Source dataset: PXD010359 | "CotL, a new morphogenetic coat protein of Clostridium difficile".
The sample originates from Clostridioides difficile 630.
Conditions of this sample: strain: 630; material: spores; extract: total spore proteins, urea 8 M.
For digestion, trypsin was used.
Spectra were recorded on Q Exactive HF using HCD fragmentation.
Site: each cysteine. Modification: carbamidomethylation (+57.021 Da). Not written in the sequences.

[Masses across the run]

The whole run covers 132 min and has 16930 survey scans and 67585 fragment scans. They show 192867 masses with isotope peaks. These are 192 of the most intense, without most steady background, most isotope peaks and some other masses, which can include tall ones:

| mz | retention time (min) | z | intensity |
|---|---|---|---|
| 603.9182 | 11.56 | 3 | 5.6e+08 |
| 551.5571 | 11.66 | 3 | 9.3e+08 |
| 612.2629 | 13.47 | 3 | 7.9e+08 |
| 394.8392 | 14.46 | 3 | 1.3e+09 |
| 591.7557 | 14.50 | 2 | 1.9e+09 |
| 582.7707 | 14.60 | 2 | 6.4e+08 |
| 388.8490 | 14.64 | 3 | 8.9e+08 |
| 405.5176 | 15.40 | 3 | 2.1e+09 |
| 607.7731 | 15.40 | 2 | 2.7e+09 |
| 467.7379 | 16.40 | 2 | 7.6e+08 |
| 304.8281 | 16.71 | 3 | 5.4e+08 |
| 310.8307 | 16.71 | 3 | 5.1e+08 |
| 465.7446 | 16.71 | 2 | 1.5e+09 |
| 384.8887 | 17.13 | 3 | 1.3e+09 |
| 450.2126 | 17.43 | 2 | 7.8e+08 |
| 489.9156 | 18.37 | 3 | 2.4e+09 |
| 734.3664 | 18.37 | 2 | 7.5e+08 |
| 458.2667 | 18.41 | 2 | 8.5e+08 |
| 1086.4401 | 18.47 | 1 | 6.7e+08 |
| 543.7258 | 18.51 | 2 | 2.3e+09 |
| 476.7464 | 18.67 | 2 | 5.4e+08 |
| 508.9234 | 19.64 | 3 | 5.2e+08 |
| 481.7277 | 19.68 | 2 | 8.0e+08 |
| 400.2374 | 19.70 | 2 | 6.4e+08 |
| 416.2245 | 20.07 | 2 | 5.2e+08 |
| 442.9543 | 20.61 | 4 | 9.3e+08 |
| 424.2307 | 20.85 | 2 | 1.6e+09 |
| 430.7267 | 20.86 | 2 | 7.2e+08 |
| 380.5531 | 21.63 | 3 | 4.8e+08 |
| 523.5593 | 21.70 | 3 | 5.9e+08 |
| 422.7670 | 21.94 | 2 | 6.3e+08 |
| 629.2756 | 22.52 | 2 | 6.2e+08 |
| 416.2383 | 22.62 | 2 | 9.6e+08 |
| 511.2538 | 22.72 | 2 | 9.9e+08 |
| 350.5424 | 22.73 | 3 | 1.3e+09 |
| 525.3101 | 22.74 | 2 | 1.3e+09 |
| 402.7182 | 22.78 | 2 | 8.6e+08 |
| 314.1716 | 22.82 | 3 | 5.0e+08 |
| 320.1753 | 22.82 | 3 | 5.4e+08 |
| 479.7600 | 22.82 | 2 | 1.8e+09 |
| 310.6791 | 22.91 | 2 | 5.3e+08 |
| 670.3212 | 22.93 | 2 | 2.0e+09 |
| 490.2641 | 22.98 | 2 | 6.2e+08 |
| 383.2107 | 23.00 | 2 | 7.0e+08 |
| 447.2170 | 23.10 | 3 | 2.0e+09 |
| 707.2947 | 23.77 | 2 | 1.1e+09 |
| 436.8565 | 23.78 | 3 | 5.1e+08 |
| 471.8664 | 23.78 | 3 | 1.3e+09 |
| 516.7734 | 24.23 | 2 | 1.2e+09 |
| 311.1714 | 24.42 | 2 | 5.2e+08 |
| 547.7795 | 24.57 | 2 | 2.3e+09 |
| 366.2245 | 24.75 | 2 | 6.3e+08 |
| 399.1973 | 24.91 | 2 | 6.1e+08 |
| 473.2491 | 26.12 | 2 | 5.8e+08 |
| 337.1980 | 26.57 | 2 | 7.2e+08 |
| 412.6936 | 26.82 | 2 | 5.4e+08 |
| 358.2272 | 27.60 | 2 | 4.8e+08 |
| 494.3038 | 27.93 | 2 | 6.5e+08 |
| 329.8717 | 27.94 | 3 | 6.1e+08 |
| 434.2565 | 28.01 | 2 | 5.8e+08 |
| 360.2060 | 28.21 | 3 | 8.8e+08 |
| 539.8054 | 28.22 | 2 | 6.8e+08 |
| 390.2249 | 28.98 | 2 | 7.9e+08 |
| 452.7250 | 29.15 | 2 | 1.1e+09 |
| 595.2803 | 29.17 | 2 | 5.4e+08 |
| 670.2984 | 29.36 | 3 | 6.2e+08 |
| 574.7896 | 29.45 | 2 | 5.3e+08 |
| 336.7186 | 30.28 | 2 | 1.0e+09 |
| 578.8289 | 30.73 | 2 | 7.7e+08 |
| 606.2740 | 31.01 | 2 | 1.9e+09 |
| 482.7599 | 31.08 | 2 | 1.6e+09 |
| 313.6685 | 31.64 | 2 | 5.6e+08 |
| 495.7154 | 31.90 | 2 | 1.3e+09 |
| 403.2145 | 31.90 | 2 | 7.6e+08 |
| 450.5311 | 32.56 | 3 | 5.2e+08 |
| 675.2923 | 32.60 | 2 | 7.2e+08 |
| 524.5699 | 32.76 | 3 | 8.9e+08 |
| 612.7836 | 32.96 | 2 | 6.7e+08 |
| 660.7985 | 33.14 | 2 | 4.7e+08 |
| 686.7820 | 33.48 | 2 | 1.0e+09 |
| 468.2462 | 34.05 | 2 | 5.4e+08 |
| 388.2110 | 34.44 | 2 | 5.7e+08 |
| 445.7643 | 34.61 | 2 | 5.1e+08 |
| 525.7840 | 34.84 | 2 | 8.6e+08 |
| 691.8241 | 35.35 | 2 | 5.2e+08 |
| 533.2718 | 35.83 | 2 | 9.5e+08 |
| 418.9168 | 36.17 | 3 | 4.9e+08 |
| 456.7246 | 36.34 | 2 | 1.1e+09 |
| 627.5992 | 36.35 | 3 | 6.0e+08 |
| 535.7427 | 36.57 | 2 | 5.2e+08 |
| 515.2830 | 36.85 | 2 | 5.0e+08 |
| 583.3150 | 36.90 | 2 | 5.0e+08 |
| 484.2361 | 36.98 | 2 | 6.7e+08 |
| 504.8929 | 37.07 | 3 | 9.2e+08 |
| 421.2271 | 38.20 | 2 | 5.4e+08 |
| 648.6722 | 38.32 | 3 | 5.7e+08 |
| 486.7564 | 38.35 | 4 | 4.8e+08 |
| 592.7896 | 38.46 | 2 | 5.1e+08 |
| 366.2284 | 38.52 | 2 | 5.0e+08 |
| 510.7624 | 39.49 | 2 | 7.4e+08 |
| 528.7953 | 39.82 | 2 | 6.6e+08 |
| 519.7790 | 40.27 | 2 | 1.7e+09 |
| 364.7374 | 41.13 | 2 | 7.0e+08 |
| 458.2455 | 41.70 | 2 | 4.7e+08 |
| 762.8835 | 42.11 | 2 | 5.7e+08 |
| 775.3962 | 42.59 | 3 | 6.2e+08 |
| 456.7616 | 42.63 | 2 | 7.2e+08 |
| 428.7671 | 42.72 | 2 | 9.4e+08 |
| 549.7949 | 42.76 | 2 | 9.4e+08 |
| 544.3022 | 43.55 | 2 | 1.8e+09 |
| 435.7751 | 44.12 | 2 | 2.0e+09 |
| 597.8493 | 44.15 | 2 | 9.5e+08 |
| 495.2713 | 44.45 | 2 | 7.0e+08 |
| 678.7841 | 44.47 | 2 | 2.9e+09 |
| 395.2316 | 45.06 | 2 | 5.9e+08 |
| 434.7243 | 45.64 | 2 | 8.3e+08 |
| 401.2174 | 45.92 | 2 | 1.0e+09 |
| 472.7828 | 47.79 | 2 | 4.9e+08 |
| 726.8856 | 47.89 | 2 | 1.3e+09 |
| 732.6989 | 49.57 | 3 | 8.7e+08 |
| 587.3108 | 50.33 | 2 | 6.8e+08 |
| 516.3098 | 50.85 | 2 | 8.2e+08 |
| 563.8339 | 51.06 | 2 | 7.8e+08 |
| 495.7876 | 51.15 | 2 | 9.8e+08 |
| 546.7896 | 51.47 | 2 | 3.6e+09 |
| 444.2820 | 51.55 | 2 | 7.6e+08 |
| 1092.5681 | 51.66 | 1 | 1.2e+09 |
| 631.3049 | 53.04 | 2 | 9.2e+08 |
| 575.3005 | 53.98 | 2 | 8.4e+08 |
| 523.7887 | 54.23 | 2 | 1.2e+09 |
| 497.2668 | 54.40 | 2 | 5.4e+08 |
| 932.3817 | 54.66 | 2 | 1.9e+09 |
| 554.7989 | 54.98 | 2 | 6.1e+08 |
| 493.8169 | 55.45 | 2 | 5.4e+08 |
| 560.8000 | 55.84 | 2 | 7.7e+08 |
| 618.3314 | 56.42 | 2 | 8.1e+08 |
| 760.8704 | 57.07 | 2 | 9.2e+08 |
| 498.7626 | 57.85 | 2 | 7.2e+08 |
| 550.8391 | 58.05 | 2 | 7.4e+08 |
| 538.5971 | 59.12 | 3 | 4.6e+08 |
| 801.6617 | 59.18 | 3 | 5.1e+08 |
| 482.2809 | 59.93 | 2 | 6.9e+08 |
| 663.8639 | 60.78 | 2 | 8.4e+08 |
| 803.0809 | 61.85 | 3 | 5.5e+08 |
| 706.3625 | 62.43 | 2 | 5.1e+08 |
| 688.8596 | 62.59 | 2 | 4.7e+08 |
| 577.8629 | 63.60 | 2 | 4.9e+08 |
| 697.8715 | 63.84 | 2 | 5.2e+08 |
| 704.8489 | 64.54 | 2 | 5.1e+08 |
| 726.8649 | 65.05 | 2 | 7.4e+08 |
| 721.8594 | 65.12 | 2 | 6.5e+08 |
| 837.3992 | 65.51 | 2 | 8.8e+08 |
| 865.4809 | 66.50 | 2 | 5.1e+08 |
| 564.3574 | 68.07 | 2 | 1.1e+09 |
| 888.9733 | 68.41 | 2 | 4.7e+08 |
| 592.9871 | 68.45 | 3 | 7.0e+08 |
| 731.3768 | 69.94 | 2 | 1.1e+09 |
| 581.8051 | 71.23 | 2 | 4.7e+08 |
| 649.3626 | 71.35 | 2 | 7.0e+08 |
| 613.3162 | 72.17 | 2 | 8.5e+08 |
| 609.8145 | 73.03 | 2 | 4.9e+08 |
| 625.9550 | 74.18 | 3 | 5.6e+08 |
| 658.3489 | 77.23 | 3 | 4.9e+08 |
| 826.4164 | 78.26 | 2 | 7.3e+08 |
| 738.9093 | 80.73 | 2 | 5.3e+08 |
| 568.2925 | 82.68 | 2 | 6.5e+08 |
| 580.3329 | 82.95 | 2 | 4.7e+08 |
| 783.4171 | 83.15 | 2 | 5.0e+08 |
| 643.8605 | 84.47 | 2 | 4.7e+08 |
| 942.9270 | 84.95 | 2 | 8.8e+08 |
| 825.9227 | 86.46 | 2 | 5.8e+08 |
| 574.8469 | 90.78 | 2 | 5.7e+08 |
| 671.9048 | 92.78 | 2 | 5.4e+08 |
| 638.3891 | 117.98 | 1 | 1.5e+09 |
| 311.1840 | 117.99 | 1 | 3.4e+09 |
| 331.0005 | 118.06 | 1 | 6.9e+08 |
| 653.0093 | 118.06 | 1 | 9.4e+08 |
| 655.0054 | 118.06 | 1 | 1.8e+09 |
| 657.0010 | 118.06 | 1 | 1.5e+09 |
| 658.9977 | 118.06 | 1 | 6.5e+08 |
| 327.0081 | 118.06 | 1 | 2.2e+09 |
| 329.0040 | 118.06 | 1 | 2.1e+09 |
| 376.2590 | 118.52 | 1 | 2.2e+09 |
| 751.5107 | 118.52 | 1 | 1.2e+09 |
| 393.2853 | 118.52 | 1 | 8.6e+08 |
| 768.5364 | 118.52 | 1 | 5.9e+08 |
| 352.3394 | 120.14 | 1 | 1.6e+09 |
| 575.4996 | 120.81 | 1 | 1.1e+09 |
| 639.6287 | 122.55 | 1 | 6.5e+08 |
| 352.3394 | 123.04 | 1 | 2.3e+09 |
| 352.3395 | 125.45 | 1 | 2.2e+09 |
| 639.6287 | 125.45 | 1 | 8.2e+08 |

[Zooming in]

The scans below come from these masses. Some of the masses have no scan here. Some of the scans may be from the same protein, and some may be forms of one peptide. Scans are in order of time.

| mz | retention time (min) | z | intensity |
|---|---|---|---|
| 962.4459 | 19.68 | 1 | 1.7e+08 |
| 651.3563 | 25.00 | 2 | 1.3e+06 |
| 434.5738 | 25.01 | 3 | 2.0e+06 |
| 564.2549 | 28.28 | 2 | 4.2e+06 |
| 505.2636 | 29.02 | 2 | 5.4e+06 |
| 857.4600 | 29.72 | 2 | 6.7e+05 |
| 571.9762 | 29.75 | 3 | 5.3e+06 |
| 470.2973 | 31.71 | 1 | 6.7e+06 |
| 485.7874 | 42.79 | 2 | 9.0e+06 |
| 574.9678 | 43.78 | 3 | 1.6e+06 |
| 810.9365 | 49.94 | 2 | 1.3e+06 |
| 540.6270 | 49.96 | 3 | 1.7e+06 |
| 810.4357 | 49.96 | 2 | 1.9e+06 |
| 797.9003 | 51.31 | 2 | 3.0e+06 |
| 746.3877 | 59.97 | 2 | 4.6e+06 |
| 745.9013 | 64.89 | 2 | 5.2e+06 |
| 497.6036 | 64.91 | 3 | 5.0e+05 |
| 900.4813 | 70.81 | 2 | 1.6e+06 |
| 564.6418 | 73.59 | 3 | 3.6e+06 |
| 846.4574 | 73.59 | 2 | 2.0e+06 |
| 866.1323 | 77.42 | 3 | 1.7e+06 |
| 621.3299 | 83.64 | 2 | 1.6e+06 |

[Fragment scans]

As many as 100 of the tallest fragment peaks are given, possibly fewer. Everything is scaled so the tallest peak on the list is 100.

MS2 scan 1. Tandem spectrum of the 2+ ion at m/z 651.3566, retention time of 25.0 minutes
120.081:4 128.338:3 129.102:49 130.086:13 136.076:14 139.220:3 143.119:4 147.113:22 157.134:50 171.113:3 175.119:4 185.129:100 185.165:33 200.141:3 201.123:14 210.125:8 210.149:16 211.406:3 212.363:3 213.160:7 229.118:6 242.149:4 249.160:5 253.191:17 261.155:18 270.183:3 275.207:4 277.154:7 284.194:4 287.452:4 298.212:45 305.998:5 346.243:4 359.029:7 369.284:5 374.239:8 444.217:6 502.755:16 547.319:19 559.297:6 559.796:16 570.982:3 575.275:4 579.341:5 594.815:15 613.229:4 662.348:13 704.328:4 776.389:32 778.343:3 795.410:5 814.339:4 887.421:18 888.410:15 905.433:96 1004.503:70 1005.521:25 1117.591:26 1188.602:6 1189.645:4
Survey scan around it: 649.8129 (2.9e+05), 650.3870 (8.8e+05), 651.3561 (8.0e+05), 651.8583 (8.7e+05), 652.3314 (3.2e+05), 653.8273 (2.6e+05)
Top hit: IALVENDSNAKK [0.99]
Peak annotations: y1-H2O (129.102); y1-NH3 (130.086); y1 (147.113); a2 (157.134); b2 (185.129); internal-LV-CO (185.165); internal-AK (200.141); internal-VE-CO (201.123); internal-LV (213.160); internal-VE (229.118); y2 (275.207); b3 (298.212); y3 (346.243); y8-H2O++ (444.217); y9++ (502.755); y5 (547.319); y10++ (559.297); y11++ (594.815); y6 (662.348); y7 (776.389); y8-H2O (887.421); y8-NH3 (888.410); y8 (905.433); y9 (1004.503); y10 (1117.591)

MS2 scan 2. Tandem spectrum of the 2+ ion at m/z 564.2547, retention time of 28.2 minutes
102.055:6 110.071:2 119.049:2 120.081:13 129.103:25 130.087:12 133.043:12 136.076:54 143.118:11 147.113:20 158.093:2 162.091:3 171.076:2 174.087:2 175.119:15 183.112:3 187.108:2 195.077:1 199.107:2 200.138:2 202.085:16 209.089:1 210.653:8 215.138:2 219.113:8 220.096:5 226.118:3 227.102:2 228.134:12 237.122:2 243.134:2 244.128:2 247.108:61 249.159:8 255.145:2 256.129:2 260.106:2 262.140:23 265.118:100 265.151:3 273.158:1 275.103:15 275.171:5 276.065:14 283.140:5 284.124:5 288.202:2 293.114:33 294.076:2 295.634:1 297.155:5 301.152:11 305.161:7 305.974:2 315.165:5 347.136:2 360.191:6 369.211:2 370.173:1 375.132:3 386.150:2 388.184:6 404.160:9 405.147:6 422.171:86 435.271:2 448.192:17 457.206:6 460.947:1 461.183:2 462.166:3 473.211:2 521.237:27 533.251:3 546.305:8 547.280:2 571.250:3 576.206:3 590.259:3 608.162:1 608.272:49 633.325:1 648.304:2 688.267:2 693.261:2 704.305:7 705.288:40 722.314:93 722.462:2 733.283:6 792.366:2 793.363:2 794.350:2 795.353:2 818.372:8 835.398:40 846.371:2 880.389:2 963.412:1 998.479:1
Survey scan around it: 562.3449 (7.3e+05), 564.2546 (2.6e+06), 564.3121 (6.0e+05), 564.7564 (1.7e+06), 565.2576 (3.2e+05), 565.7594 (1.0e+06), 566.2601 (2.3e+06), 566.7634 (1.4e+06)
Top hit: EYINSVCDK [0.99]
Peak annotations: a1 (102.055); y1-H2O (129.103); y1-NH3 (130.087); C(cam) immonium (133.043); Y immonium (136.076); y1 (147.113); internal-SV (187.108); internal-IN-CO (200.138); internal-IN (228.134); y2-H2O (244.128); internal-VC (260.106); y2 (262.140); a2 (265.118); b2-H2O (275.103); internal-CD (276.065); internal-NSV-H2O (283.140); b2 (293.114); y5-H2O++ (295.634); internal-INS-H2O (297.155); internal-NSV (301.152); internal-INS (315.165); internal-SVC (347.136); internal-VCD (375.132); b3-H2O (388.184); y3-H2O (404.160); y3-NH3 (405.147); y3 (422.171); internal-NSVC (461.183); internal-SVCD (462.166); y4 (521.237); y5-H2O (590.259); y5 (608.272); y6-H2O (704.305); y6-NH3 (705.288); y6 (722.314); y7-NH3 (818.372); y7 (835.398)

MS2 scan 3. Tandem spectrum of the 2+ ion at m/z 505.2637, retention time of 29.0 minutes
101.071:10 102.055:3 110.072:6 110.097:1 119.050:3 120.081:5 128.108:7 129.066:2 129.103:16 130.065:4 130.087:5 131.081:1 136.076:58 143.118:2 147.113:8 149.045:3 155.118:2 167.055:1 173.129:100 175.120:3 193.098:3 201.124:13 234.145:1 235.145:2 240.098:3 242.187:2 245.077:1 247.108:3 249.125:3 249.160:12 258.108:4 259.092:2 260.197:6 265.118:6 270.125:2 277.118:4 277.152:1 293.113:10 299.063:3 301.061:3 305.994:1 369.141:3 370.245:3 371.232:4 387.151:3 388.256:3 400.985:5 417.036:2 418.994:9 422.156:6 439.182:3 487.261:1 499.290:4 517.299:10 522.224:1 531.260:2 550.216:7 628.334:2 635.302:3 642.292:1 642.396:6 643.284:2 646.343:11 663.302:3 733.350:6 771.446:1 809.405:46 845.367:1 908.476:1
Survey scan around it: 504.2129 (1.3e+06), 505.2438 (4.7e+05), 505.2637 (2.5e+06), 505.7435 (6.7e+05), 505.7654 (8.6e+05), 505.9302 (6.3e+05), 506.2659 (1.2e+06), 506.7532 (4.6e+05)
Top hit: TVYEEQLK [0.99]
Peak annotations: Q immonium (101.071); E immonium (102.055); y1-H2O (129.103); y1-NH3 (130.087); Y immonium (136.076); y1 (147.113); a2 (173.129); b2 (201.124); internal-EQ-H2O (240.098); y2-H2O (242.187); internal-EQ (258.108); internal-EE (259.092); y2 (260.197); internal-YE-CO (265.118); internal-YE (293.113); internal-EEQ-H2O (369.141); y3-H2O (370.245); y3-NH3 (371.232); internal-EEQ (387.151); y3 (388.256); internal-YEE (422.156); y4-H2O (499.290); y4 (517.299); internal-YEEQ (550.216); y5-H2O (628.334); y5 (646.343); y6 (809.405); y7 (908.476)

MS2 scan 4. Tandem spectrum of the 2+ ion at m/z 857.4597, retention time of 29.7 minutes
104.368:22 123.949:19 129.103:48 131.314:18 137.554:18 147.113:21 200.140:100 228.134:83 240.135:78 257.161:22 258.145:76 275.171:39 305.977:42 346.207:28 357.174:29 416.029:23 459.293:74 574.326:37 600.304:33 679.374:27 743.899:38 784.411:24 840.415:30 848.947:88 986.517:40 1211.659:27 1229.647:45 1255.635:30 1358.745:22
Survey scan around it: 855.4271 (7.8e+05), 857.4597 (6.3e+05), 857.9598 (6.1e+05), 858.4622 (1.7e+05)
Top hit: NLEKDKNNALDLAQK [0.99]
Peak annotations: y1-H2O (129.103); y1 (147.113); a2 (200.140); b2 (228.134); y2-H2O (257.161); y2-NH3 (258.145); y2 (275.171); y3 (346.207); b3 (357.174); y4 (459.293); y5 (574.326); b5 (600.304); y12++ (679.374); y13++ (743.899); b14++ (784.411); p-NH3++ (848.947); y9 (986.517); y11-H2O (1211.659); y11 (1229.647); b11 (1255.635)

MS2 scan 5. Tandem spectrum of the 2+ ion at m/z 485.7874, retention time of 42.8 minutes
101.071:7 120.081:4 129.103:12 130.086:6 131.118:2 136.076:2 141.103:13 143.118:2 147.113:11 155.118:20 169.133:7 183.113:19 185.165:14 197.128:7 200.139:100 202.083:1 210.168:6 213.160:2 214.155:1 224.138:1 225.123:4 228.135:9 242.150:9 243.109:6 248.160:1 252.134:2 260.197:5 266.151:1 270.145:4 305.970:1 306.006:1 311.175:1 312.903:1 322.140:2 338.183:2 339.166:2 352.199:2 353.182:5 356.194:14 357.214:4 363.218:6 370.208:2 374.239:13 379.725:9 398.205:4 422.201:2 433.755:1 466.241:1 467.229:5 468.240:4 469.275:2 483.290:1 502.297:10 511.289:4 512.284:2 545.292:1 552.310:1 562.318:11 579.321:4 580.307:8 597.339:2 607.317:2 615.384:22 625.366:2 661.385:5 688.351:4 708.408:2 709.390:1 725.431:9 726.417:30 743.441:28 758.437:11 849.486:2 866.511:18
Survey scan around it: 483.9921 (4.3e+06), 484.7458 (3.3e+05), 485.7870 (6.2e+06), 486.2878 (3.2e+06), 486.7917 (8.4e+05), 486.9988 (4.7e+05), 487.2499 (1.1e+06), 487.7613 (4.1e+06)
Top hit: NIQLQNLK [0.50] / NLQLQNLK [0.50]
These differ only by I and L, which have the same mass.
Peak annotations (first sequence): Q immonium (101.071); y1-H2O (129.103); y1-NH3 (130.086); y1 (147.113); a2 (200.139); internal-IQ-CO (214.155); b2 (228.135); internal-IQ (242.150); internal-QN (243.109); y2 (260.197); b3-H2O (338.183); b3-NH3 (339.166); b3 (356.194); y3-NH3 (357.214); internal-QLQ (370.208); y3 (374.239); b4 (469.275); internal-IQLQ (483.290); y4 (502.297); b5-H2O (579.321); b5-NH3 (580.307); b5 (597.339); y5 (615.384); y6-NH3 (726.417); y6 (743.441)

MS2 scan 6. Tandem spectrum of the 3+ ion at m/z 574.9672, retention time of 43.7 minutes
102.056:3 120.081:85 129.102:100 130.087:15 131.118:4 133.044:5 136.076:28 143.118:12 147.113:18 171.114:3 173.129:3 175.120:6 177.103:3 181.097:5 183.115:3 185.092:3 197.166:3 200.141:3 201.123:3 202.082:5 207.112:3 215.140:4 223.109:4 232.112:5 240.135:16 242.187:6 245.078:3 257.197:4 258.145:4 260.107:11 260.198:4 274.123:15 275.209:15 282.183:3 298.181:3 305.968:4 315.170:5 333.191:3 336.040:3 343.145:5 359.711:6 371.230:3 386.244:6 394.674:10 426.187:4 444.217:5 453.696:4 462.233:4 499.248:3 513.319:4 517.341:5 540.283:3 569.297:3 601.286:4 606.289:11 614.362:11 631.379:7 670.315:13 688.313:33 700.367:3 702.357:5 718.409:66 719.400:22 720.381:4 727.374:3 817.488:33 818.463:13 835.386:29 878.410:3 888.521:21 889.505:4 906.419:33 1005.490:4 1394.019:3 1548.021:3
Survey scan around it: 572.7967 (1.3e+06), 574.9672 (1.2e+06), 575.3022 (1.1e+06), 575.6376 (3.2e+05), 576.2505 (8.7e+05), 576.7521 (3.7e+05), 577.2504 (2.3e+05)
Top hit: KIDEDSFAVSNLEKK [0.99]
Peak annotations: E immonium (102.056); F immonium (120.081); y1-H2O (129.102); y1-NH3 (130.087); internal-AV-CO (143.118); y1 (147.113); internal-AV (171.114); internal-SN (202.082); internal-EK-H2O (240.135); b2 (242.187); internal-DE (245.078); y2-H2O (257.197); internal-EK (258.145); y2 (275.209); internal-SNL (315.170); y6++ (359.711); internal-LEK (371.230); y3-H2O (386.244); y4 (517.341); p-NH3+++ (569.297); b5 (601.286); y5-NH3 (614.362); y5 (631.379); b6-H2O (670.315); b6 (688.313); y6 (718.409); y7 (817.488); b7 (835.386); y8 (888.521); b8 (906.419); b9 (1005.490)

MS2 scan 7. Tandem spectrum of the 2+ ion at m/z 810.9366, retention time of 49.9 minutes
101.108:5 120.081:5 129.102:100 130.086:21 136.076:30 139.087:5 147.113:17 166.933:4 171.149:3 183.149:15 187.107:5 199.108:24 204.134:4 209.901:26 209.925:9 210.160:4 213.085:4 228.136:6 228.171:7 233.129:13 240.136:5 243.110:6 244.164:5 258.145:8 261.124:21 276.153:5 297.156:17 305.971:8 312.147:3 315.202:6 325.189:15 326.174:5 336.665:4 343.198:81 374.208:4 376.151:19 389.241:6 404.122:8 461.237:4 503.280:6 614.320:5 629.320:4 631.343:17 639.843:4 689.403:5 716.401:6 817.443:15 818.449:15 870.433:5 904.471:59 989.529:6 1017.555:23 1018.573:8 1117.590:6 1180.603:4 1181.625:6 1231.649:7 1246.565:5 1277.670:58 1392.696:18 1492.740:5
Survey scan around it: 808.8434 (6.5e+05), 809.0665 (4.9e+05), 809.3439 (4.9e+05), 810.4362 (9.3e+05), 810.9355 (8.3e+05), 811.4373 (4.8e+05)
Top hit: KVDPYISSVQNLEK with an M+1 precursor [0.99]
Peak annotations: a1 (101.108); y1-H2O (129.102); y1-NH3 (130.086); Y immonium (136.076); y1 (147.113); internal-SV (187.107); b2-H2O (210.160); internal-DP (213.085); internal-VQ (228.136); b2 (228.171); internal-PY-CO (233.129); internal-QN (243.110); y2-H2O (258.145); internal-PY (261.124); y2 (276.153); a3 (315.202); b3-H2O (325.189); b3-NH3 (326.174); b3 (343.198); internal-PYI (374.208); internal-DPY (376.151); y3 (389.241); internal-PYIS (461.237); y4 (503.280); y5-NH3 (614.320); y5 (631.343); b6 (716.401); y7 (817.443); y7 M+1 (818.449); y8 (904.471); b9 (989.529); y9 (1017.555); b10 (1117.590); y10 (1180.603); b11 (1231.649); y11 (1277.670); y12 (1392.696)

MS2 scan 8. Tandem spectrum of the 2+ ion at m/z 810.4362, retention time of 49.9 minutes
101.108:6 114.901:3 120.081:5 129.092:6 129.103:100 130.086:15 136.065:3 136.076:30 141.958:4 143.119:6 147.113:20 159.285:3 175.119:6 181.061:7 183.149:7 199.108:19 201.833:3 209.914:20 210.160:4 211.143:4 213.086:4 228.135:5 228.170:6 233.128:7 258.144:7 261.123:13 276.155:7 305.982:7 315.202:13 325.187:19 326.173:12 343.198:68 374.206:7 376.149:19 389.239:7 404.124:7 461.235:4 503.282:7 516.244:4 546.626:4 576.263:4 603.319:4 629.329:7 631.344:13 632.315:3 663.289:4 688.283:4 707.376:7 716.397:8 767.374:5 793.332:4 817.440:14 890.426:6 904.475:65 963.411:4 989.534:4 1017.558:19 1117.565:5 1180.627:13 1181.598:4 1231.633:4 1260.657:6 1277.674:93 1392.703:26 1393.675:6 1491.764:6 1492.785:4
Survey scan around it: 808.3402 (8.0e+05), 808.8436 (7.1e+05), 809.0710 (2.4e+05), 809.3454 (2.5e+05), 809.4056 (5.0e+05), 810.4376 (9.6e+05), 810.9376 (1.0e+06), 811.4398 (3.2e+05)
Top hit: KVDPYISSVQNLEK [0.99]
Peak annotations: a1 (101.108); y1-H2O (129.103); y1-NH3 (130.086); Y immonium (136.076); y1 (147.113); b2-H2O (210.160); b2-NH3 (211.143); internal-DP (213.086); internal-VQ (228.135); b2 (228.170); internal-PY-CO (233.128); y2-H2O (258.144); internal-PY (261.123); y2 (276.155); a3 (315.202); b3-H2O (325.187); b3-NH3 (326.173); b3 (343.198); internal-PYI (374.206); internal-DPY (376.149); y3 (389.239); y4 (503.282); b5 (603.319); y5 (631.344); b6 (716.397); y7 (817.440); y8 (904.475); b9 (989.534); y9 (1017.558); y10 (1180.627); b11 (1231.633); y11-NH3 (1260.657); y11 (1277.674); y12 (1392.703); y13 (1491.764)

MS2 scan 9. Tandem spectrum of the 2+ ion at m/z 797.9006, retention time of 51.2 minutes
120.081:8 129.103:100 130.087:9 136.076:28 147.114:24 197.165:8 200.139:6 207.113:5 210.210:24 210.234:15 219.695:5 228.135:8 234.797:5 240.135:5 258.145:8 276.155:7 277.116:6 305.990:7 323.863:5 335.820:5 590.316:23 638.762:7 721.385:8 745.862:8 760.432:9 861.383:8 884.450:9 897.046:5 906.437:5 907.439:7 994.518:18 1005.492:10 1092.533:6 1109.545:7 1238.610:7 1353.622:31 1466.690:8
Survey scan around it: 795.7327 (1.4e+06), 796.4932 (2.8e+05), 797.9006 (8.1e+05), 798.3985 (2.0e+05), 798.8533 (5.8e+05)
Compared with scan 6, this peptide measures about 128.09 Da lighter. Recurring here: that scan's b8, b9 and y1. Moved by the same mass: scan 6's y6 to 590.316 (y5 here), y8 to 760.432 (y7 here).
Top hit: KIDEDSFAVSNLEK [0.99]
Peak annotations: F immonium (120.081); y1-H2O (129.103); y1-NH3 (130.087); y1 (147.114); y2-H2O (258.145); y2 (276.155); y5 (590.316); y7 (760.432); b8 (906.437); y9 (994.518); b9 (1005.492); b10 (1092.533); y10 (1109.545); y11 (1238.610); y12 (1353.622); y13 (1466.690)

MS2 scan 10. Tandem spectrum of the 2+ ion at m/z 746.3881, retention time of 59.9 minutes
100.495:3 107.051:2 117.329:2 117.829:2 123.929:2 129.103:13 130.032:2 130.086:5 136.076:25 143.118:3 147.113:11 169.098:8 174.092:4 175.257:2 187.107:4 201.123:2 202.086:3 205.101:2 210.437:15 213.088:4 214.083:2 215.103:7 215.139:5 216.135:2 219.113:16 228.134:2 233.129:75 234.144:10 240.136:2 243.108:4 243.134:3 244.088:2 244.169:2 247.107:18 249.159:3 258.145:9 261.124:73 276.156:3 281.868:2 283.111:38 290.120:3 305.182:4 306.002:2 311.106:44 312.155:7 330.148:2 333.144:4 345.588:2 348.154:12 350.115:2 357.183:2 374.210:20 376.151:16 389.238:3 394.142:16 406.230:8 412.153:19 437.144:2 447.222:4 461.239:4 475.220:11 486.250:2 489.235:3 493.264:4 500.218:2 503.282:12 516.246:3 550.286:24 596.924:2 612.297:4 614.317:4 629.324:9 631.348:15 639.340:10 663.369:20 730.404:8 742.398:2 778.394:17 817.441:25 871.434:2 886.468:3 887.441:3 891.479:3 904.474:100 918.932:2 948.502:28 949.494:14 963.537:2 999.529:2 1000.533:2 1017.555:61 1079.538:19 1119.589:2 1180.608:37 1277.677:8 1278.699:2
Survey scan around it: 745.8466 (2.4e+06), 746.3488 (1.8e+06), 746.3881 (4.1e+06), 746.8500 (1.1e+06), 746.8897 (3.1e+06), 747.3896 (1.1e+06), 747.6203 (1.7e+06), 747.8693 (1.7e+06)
Relative to scan 8, the neutral mass is about 128.10 Da lighter. Recurring here: scan 8's y3, y4, y5, y7, y8, y9, y10 and y11. Shifted by that mass: that scan's b3 to 215.103 (b2 here), b5 to 475.220 (b4 here).
Top hit: VDPYISSVQNLEK [0.99]
Peak annotations: y1-H2O (129.103); y1-NH3 (130.086); Y immonium (136.076); y1 (147.113); a2 (187.107); b2 (215.103); y2-H2O (258.145); y2 (276.156); b3 (312.155); internal-PYI (374.210); internal-DPY (376.151); y3 (389.238); a4 (447.222); internal-PYIS (461.239); b4 (475.220); y4-NH3 (486.250); internal-DPYI (489.235); y4 (503.282); y5-NH3 (614.317); y5 (631.348); y11++ (639.340); y6 (730.404); y7 (817.441); y8-H2O (886.468); y8-NH3 (887.441); y8 (904.474); y9-NH3 (1000.533); y9 (1017.555); y10 (1180.608); y11 (1277.677)
Probably co-isolated: M(ox)YTMGLDIGSTASK/2 at m/z 745.85, with y2 (234.144); y3 (305.182); b2 (311.106); y4 (406.230); b3 (412.153); y5 (493.264); y6 (550.286); y7 (663.369); y8 (778.394); y9 (891.479); y10 (948.502); y11 (1079.538)

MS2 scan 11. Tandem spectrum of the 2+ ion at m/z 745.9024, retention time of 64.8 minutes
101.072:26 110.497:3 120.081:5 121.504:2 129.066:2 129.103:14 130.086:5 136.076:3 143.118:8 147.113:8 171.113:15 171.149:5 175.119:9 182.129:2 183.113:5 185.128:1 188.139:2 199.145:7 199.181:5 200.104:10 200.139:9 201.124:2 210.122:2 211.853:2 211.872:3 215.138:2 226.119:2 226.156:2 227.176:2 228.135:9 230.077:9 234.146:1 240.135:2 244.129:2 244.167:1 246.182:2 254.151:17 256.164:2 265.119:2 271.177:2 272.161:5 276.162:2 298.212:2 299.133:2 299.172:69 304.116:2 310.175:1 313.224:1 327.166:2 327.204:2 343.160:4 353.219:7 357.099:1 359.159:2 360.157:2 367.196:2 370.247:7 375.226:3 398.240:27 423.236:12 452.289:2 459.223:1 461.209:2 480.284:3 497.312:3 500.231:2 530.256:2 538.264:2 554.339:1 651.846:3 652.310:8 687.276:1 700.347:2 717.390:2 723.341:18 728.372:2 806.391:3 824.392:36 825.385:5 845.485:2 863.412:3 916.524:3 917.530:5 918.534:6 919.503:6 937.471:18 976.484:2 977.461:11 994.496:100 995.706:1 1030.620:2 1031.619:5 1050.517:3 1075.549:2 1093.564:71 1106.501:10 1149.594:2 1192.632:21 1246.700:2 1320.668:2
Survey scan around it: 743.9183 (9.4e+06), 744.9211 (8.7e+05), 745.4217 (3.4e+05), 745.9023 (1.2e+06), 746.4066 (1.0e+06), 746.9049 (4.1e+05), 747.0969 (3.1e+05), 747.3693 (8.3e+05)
Top hit: VAQVVGLTANDFTR [0.99]
Peak annotations: Q immonium (101.072); F immonium (120.081); a2 (143.118); b2 (171.113); internal-VV-CO (171.149); y1 (175.119); internal-VV (199.145); internal-AQ (200.104); internal-QV-CO (200.139); internal-LT (215.138); internal-QV (228.135); internal-ND (230.077); internal-GLT-H2O (254.151); internal-VVG (256.164); a3 (271.177); internal-GLT (272.161); y2 (276.162); b3 (299.172); internal-QVV (327.204); a4 (370.247); b4 (398.240); y3 (423.236); b5-NH3 (480.284); b5 (497.312); y4 (538.264); b6 (554.339); y12-H2O++ (651.846); y5 (652.310); y6 (723.341); y7-H2O (806.391); y7 (824.392); y8 (937.471); y9-H2O (976.484); y9-NH3 (977.461); y9 (994.496); y10-H2O (1075.549); y10 (1093.564); y11 (1192.632)

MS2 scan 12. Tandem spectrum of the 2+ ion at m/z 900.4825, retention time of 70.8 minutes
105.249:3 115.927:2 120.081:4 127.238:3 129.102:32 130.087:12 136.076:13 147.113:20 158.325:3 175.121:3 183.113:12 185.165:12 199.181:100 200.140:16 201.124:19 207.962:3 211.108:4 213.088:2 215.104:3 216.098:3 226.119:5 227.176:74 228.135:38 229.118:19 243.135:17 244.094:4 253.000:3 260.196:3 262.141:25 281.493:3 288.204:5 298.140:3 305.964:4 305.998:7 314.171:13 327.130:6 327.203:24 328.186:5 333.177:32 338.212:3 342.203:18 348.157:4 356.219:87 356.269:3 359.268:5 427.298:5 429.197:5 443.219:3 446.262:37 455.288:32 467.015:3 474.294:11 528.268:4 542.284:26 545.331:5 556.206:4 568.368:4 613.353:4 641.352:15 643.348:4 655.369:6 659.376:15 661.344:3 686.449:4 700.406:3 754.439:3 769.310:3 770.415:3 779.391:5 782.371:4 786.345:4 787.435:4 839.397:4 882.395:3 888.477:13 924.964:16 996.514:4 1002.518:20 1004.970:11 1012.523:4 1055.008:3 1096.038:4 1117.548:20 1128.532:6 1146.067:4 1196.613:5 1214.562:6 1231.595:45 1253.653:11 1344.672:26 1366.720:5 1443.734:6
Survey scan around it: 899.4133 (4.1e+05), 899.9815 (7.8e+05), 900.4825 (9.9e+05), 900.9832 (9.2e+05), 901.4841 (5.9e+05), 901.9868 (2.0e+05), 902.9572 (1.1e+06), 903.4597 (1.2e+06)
Top hit: LIEVLNDNTQNVLADK with an M+1 precursor [0.99]
Peak annotations: y1-H2O (129.102); y1-NH3 (130.087); y1 (147.113); a2 (199.181); internal-LN-CO (200.140); internal-EV-CO (201.124); internal-EV-H2O (211.108); internal-NT (216.098); b2 (227.176); internal-LN (228.135); internal-EV (229.118); internal-IE (243.135); y2 (262.141); internal-VLN (327.203); y3 (333.177); b3-H2O (338.212); internal-IEV (342.203); b3 (356.219); y4 (446.262); b4 (455.288); y5 (545.331); b5 (568.368); y6-H2O (641.352); y6 (659.376); y7-NH3 (770.415); y7 (787.435); y8 (888.477); y9 (1002.518); b9 (1012.523); y10 (1117.548); y11-NH3 (1214.562); y11 (1231.595); y12 (1344.672); y13 (1443.734)

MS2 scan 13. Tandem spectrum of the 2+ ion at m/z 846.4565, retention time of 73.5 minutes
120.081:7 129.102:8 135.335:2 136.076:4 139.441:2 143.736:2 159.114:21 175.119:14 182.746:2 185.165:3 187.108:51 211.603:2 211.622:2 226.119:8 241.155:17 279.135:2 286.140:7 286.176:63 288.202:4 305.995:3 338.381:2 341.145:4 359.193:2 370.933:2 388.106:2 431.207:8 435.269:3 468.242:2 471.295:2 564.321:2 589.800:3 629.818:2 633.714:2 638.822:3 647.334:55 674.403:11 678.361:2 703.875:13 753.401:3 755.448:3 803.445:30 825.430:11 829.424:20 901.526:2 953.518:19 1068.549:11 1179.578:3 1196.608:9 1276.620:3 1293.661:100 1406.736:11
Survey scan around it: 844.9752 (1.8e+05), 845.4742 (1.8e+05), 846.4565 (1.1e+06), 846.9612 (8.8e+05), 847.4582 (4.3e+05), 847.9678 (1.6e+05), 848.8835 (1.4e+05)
Top hit: SVVLPQDKFNEFLR [0.99]
Peak annotations: F immonium (120.081); a2 (159.114); y1 (175.119); b2 (187.108); internal-PQ (226.119); b3 (286.176); y2 (288.202); internal-PQD (341.145); y3 (435.269); y4 (564.321); y9-H2O++ (589.800); y10-NH3++ (638.822); y10++ (647.334); y5 (678.361); y11++ (703.875); y12++ (753.401); y6 (825.430); y7 (953.518); y8 (1068.549); y9-NH3 (1179.578); y9 (1196.608); y10-NH3 (1276.620); y10 (1293.661); y11 (1406.736)

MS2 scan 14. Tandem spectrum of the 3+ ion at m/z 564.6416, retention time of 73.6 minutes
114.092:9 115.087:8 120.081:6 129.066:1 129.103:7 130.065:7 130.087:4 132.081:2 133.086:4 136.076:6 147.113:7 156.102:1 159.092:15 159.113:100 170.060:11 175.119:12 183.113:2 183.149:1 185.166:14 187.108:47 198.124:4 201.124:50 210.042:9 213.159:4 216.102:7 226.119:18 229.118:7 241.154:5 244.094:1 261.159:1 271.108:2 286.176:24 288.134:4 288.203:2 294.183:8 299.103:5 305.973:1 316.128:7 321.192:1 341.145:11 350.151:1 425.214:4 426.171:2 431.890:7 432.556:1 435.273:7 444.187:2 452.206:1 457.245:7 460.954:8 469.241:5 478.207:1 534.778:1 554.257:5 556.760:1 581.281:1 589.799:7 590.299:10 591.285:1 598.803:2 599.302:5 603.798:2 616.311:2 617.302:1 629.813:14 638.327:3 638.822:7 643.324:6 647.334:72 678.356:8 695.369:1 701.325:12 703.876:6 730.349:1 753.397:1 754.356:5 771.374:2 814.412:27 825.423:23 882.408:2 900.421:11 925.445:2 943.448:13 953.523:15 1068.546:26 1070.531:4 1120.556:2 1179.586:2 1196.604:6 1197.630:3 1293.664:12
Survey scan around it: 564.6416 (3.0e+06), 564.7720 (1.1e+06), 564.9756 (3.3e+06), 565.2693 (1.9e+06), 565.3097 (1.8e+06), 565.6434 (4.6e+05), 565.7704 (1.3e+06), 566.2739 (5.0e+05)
The same neutral mass as scan 13, in a different charge state and at about the same time. The peaks in common include scan 13's y5, y6, y7, y8, y9, y10, y10++ and y11++.
Top hit: SVVLPQDKFNEFLR [0.99]
Peak annotations: F immonium (120.081); a2 (159.113); y1 (175.119); internal-VL-CO (185.166); b2 (187.108); internal-PQ-CO (198.124); internal-VL (213.159); internal-PQ (226.119); internal-QD (244.094); internal-FL (261.159); b3 (286.176); y2 (288.203); internal-PQD (341.145); y3 (435.273); internal-PQDK (469.241); y8++ (534.778); y9-H2O++ (589.799); y9-NH3++ (590.299); y9++ (598.803); internal-PQDKF (616.311); y10-H2O++ (638.327); y10-NH3++ (638.822); y10++ (647.334); y5 (678.356); y11-NH3++ (695.369); y11++ (703.876); internal-PQDKFN (730.349); y6 (825.423); y7 (953.523); y8 (1068.546); y9-NH3 (1179.586); y9 (1196.604); y10 (1293.664)

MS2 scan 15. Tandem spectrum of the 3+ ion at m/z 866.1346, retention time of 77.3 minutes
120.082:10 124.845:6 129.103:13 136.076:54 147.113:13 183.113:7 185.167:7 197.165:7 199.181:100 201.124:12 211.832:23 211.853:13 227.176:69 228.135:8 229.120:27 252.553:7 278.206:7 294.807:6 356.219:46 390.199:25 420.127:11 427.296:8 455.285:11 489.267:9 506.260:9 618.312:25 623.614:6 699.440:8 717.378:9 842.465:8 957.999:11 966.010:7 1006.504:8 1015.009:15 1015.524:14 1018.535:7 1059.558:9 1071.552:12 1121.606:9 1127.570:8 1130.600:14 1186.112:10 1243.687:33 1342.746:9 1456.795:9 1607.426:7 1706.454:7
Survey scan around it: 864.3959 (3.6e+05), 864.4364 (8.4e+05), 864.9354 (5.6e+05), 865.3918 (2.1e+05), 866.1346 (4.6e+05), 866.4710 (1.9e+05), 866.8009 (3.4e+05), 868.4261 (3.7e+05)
Top hit: LIEVLNDNTQNVLADKVVEVNEK [0.99]
Peak annotations: y1-H2O (129.103); y1 (147.113); a2 (199.181); internal-EV-CO (201.124); b2 (227.176); internal-LN (228.135); internal-EV (229.120); b3 (356.219); y3 (390.199); b4 (455.285); y4 (489.267); y5 (618.312); y6 (717.378); y17++ (957.999); y18-NH3++ (1006.504); y18++ (1015.009); y9 (1059.558); y19++ (1071.552); y10 (1130.600); y11 (1243.687); y12 (1342.746); y13 (1456.795)

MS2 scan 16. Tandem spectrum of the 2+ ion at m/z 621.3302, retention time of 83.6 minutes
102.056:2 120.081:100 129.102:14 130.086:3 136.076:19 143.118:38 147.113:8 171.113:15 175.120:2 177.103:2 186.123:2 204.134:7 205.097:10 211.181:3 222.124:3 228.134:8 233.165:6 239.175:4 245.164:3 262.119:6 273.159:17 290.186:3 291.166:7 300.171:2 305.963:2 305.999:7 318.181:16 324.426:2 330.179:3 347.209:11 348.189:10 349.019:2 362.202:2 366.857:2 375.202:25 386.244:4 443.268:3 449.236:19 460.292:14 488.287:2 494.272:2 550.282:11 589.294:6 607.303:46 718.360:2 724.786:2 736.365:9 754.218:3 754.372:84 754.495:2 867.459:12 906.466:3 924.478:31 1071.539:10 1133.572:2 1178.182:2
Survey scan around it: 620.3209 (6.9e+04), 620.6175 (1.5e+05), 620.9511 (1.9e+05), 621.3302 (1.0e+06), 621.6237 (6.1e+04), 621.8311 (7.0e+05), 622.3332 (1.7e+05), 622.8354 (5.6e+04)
Top hit: GLFGIFGTTGSGK [0.99]
Peak annotations: F immonium (120.081); y1-H2O (129.102); y1-NH3 (130.086); a2 (143.118); y1 (147.113); b2 (171.113); internal-FG-CO (177.103); y2-H2O (186.123); y2 (204.134); internal-FG (205.097); y3-H2O (273.159); a3 (290.186); y3 (291.166); b3-H2O (300.171); b3 (318.181); y4-H2O (330.179); a4 (347.209); y4 (348.189); b4 (375.202); y5 (449.236); a5 (460.292); b5 (488.287); y6 (550.282); y7-H2O (589.294); y7 (607.303); y8-H2O (736.365); y8 (754.372); y9 (867.459); y10-H2O (906.466); y10 (924.478); y11 (1071.539)

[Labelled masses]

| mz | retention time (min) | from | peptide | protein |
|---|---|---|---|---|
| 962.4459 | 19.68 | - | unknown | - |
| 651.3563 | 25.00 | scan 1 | IALVENDSNAKK | sbcC |
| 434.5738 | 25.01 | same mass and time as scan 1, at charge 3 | IALVENDSNAKK | sbcC |
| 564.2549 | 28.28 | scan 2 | EYINSVCDK | sbcC |
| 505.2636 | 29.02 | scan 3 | TVYEEQLK | sbcC |
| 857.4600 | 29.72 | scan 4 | NLEKDKNNALDLAQK | sbcC |
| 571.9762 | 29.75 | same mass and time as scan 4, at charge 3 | NLEKDKNNALDLAQK | sbcC |
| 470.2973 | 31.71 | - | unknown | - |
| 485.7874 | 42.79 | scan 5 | NIQLQNLK (I or L uncertain) | sbcC |
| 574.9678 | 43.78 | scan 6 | KIDEDSFAVSNLEKK | sbcC |
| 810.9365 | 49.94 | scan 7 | KVDPYISSVQNLEK with an M+1 precursor | sbcC |
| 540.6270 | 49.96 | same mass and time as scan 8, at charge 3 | KVDPYISSVQNLEK | sbcC |
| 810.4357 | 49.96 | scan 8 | KVDPYISSVQNLEK | sbcC |
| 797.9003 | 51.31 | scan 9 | KIDEDSFAVSNLEK | sbcC |
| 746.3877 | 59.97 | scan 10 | VDPYISSVQNLEK | sbcC |
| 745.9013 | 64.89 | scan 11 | VAQVVGLTANDFTR | sbcC |
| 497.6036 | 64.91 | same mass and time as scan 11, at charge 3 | VAQVVGLTANDFTR | sbcC |
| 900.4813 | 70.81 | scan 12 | LIEVLNDNTQNVLADK with an M+1 precursor | sbcC |
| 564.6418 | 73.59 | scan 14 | SVVLPQDKFNEFLR | sbcC |
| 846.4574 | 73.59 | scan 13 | SVVLPQDKFNEFLR | sbcC |
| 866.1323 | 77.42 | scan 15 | LIEVLNDNTQNVLADKVVEVNEK | sbcC |
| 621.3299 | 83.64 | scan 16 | GLFGIFGTTGSGK | sbcC |

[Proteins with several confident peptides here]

- Scans 1, 2, 3, 4, 5, 6, 7, 8, 9, 10, 11, 12, 13, 14, 15 and 16: 14 peptides of Nuclease SbcCD subunit C (sbcC, Q18AP3). These scans cover residues 29-41, 62-70, 108-158, 190-197, 226-240, 247-254 and 276-315 of its 1175 residues.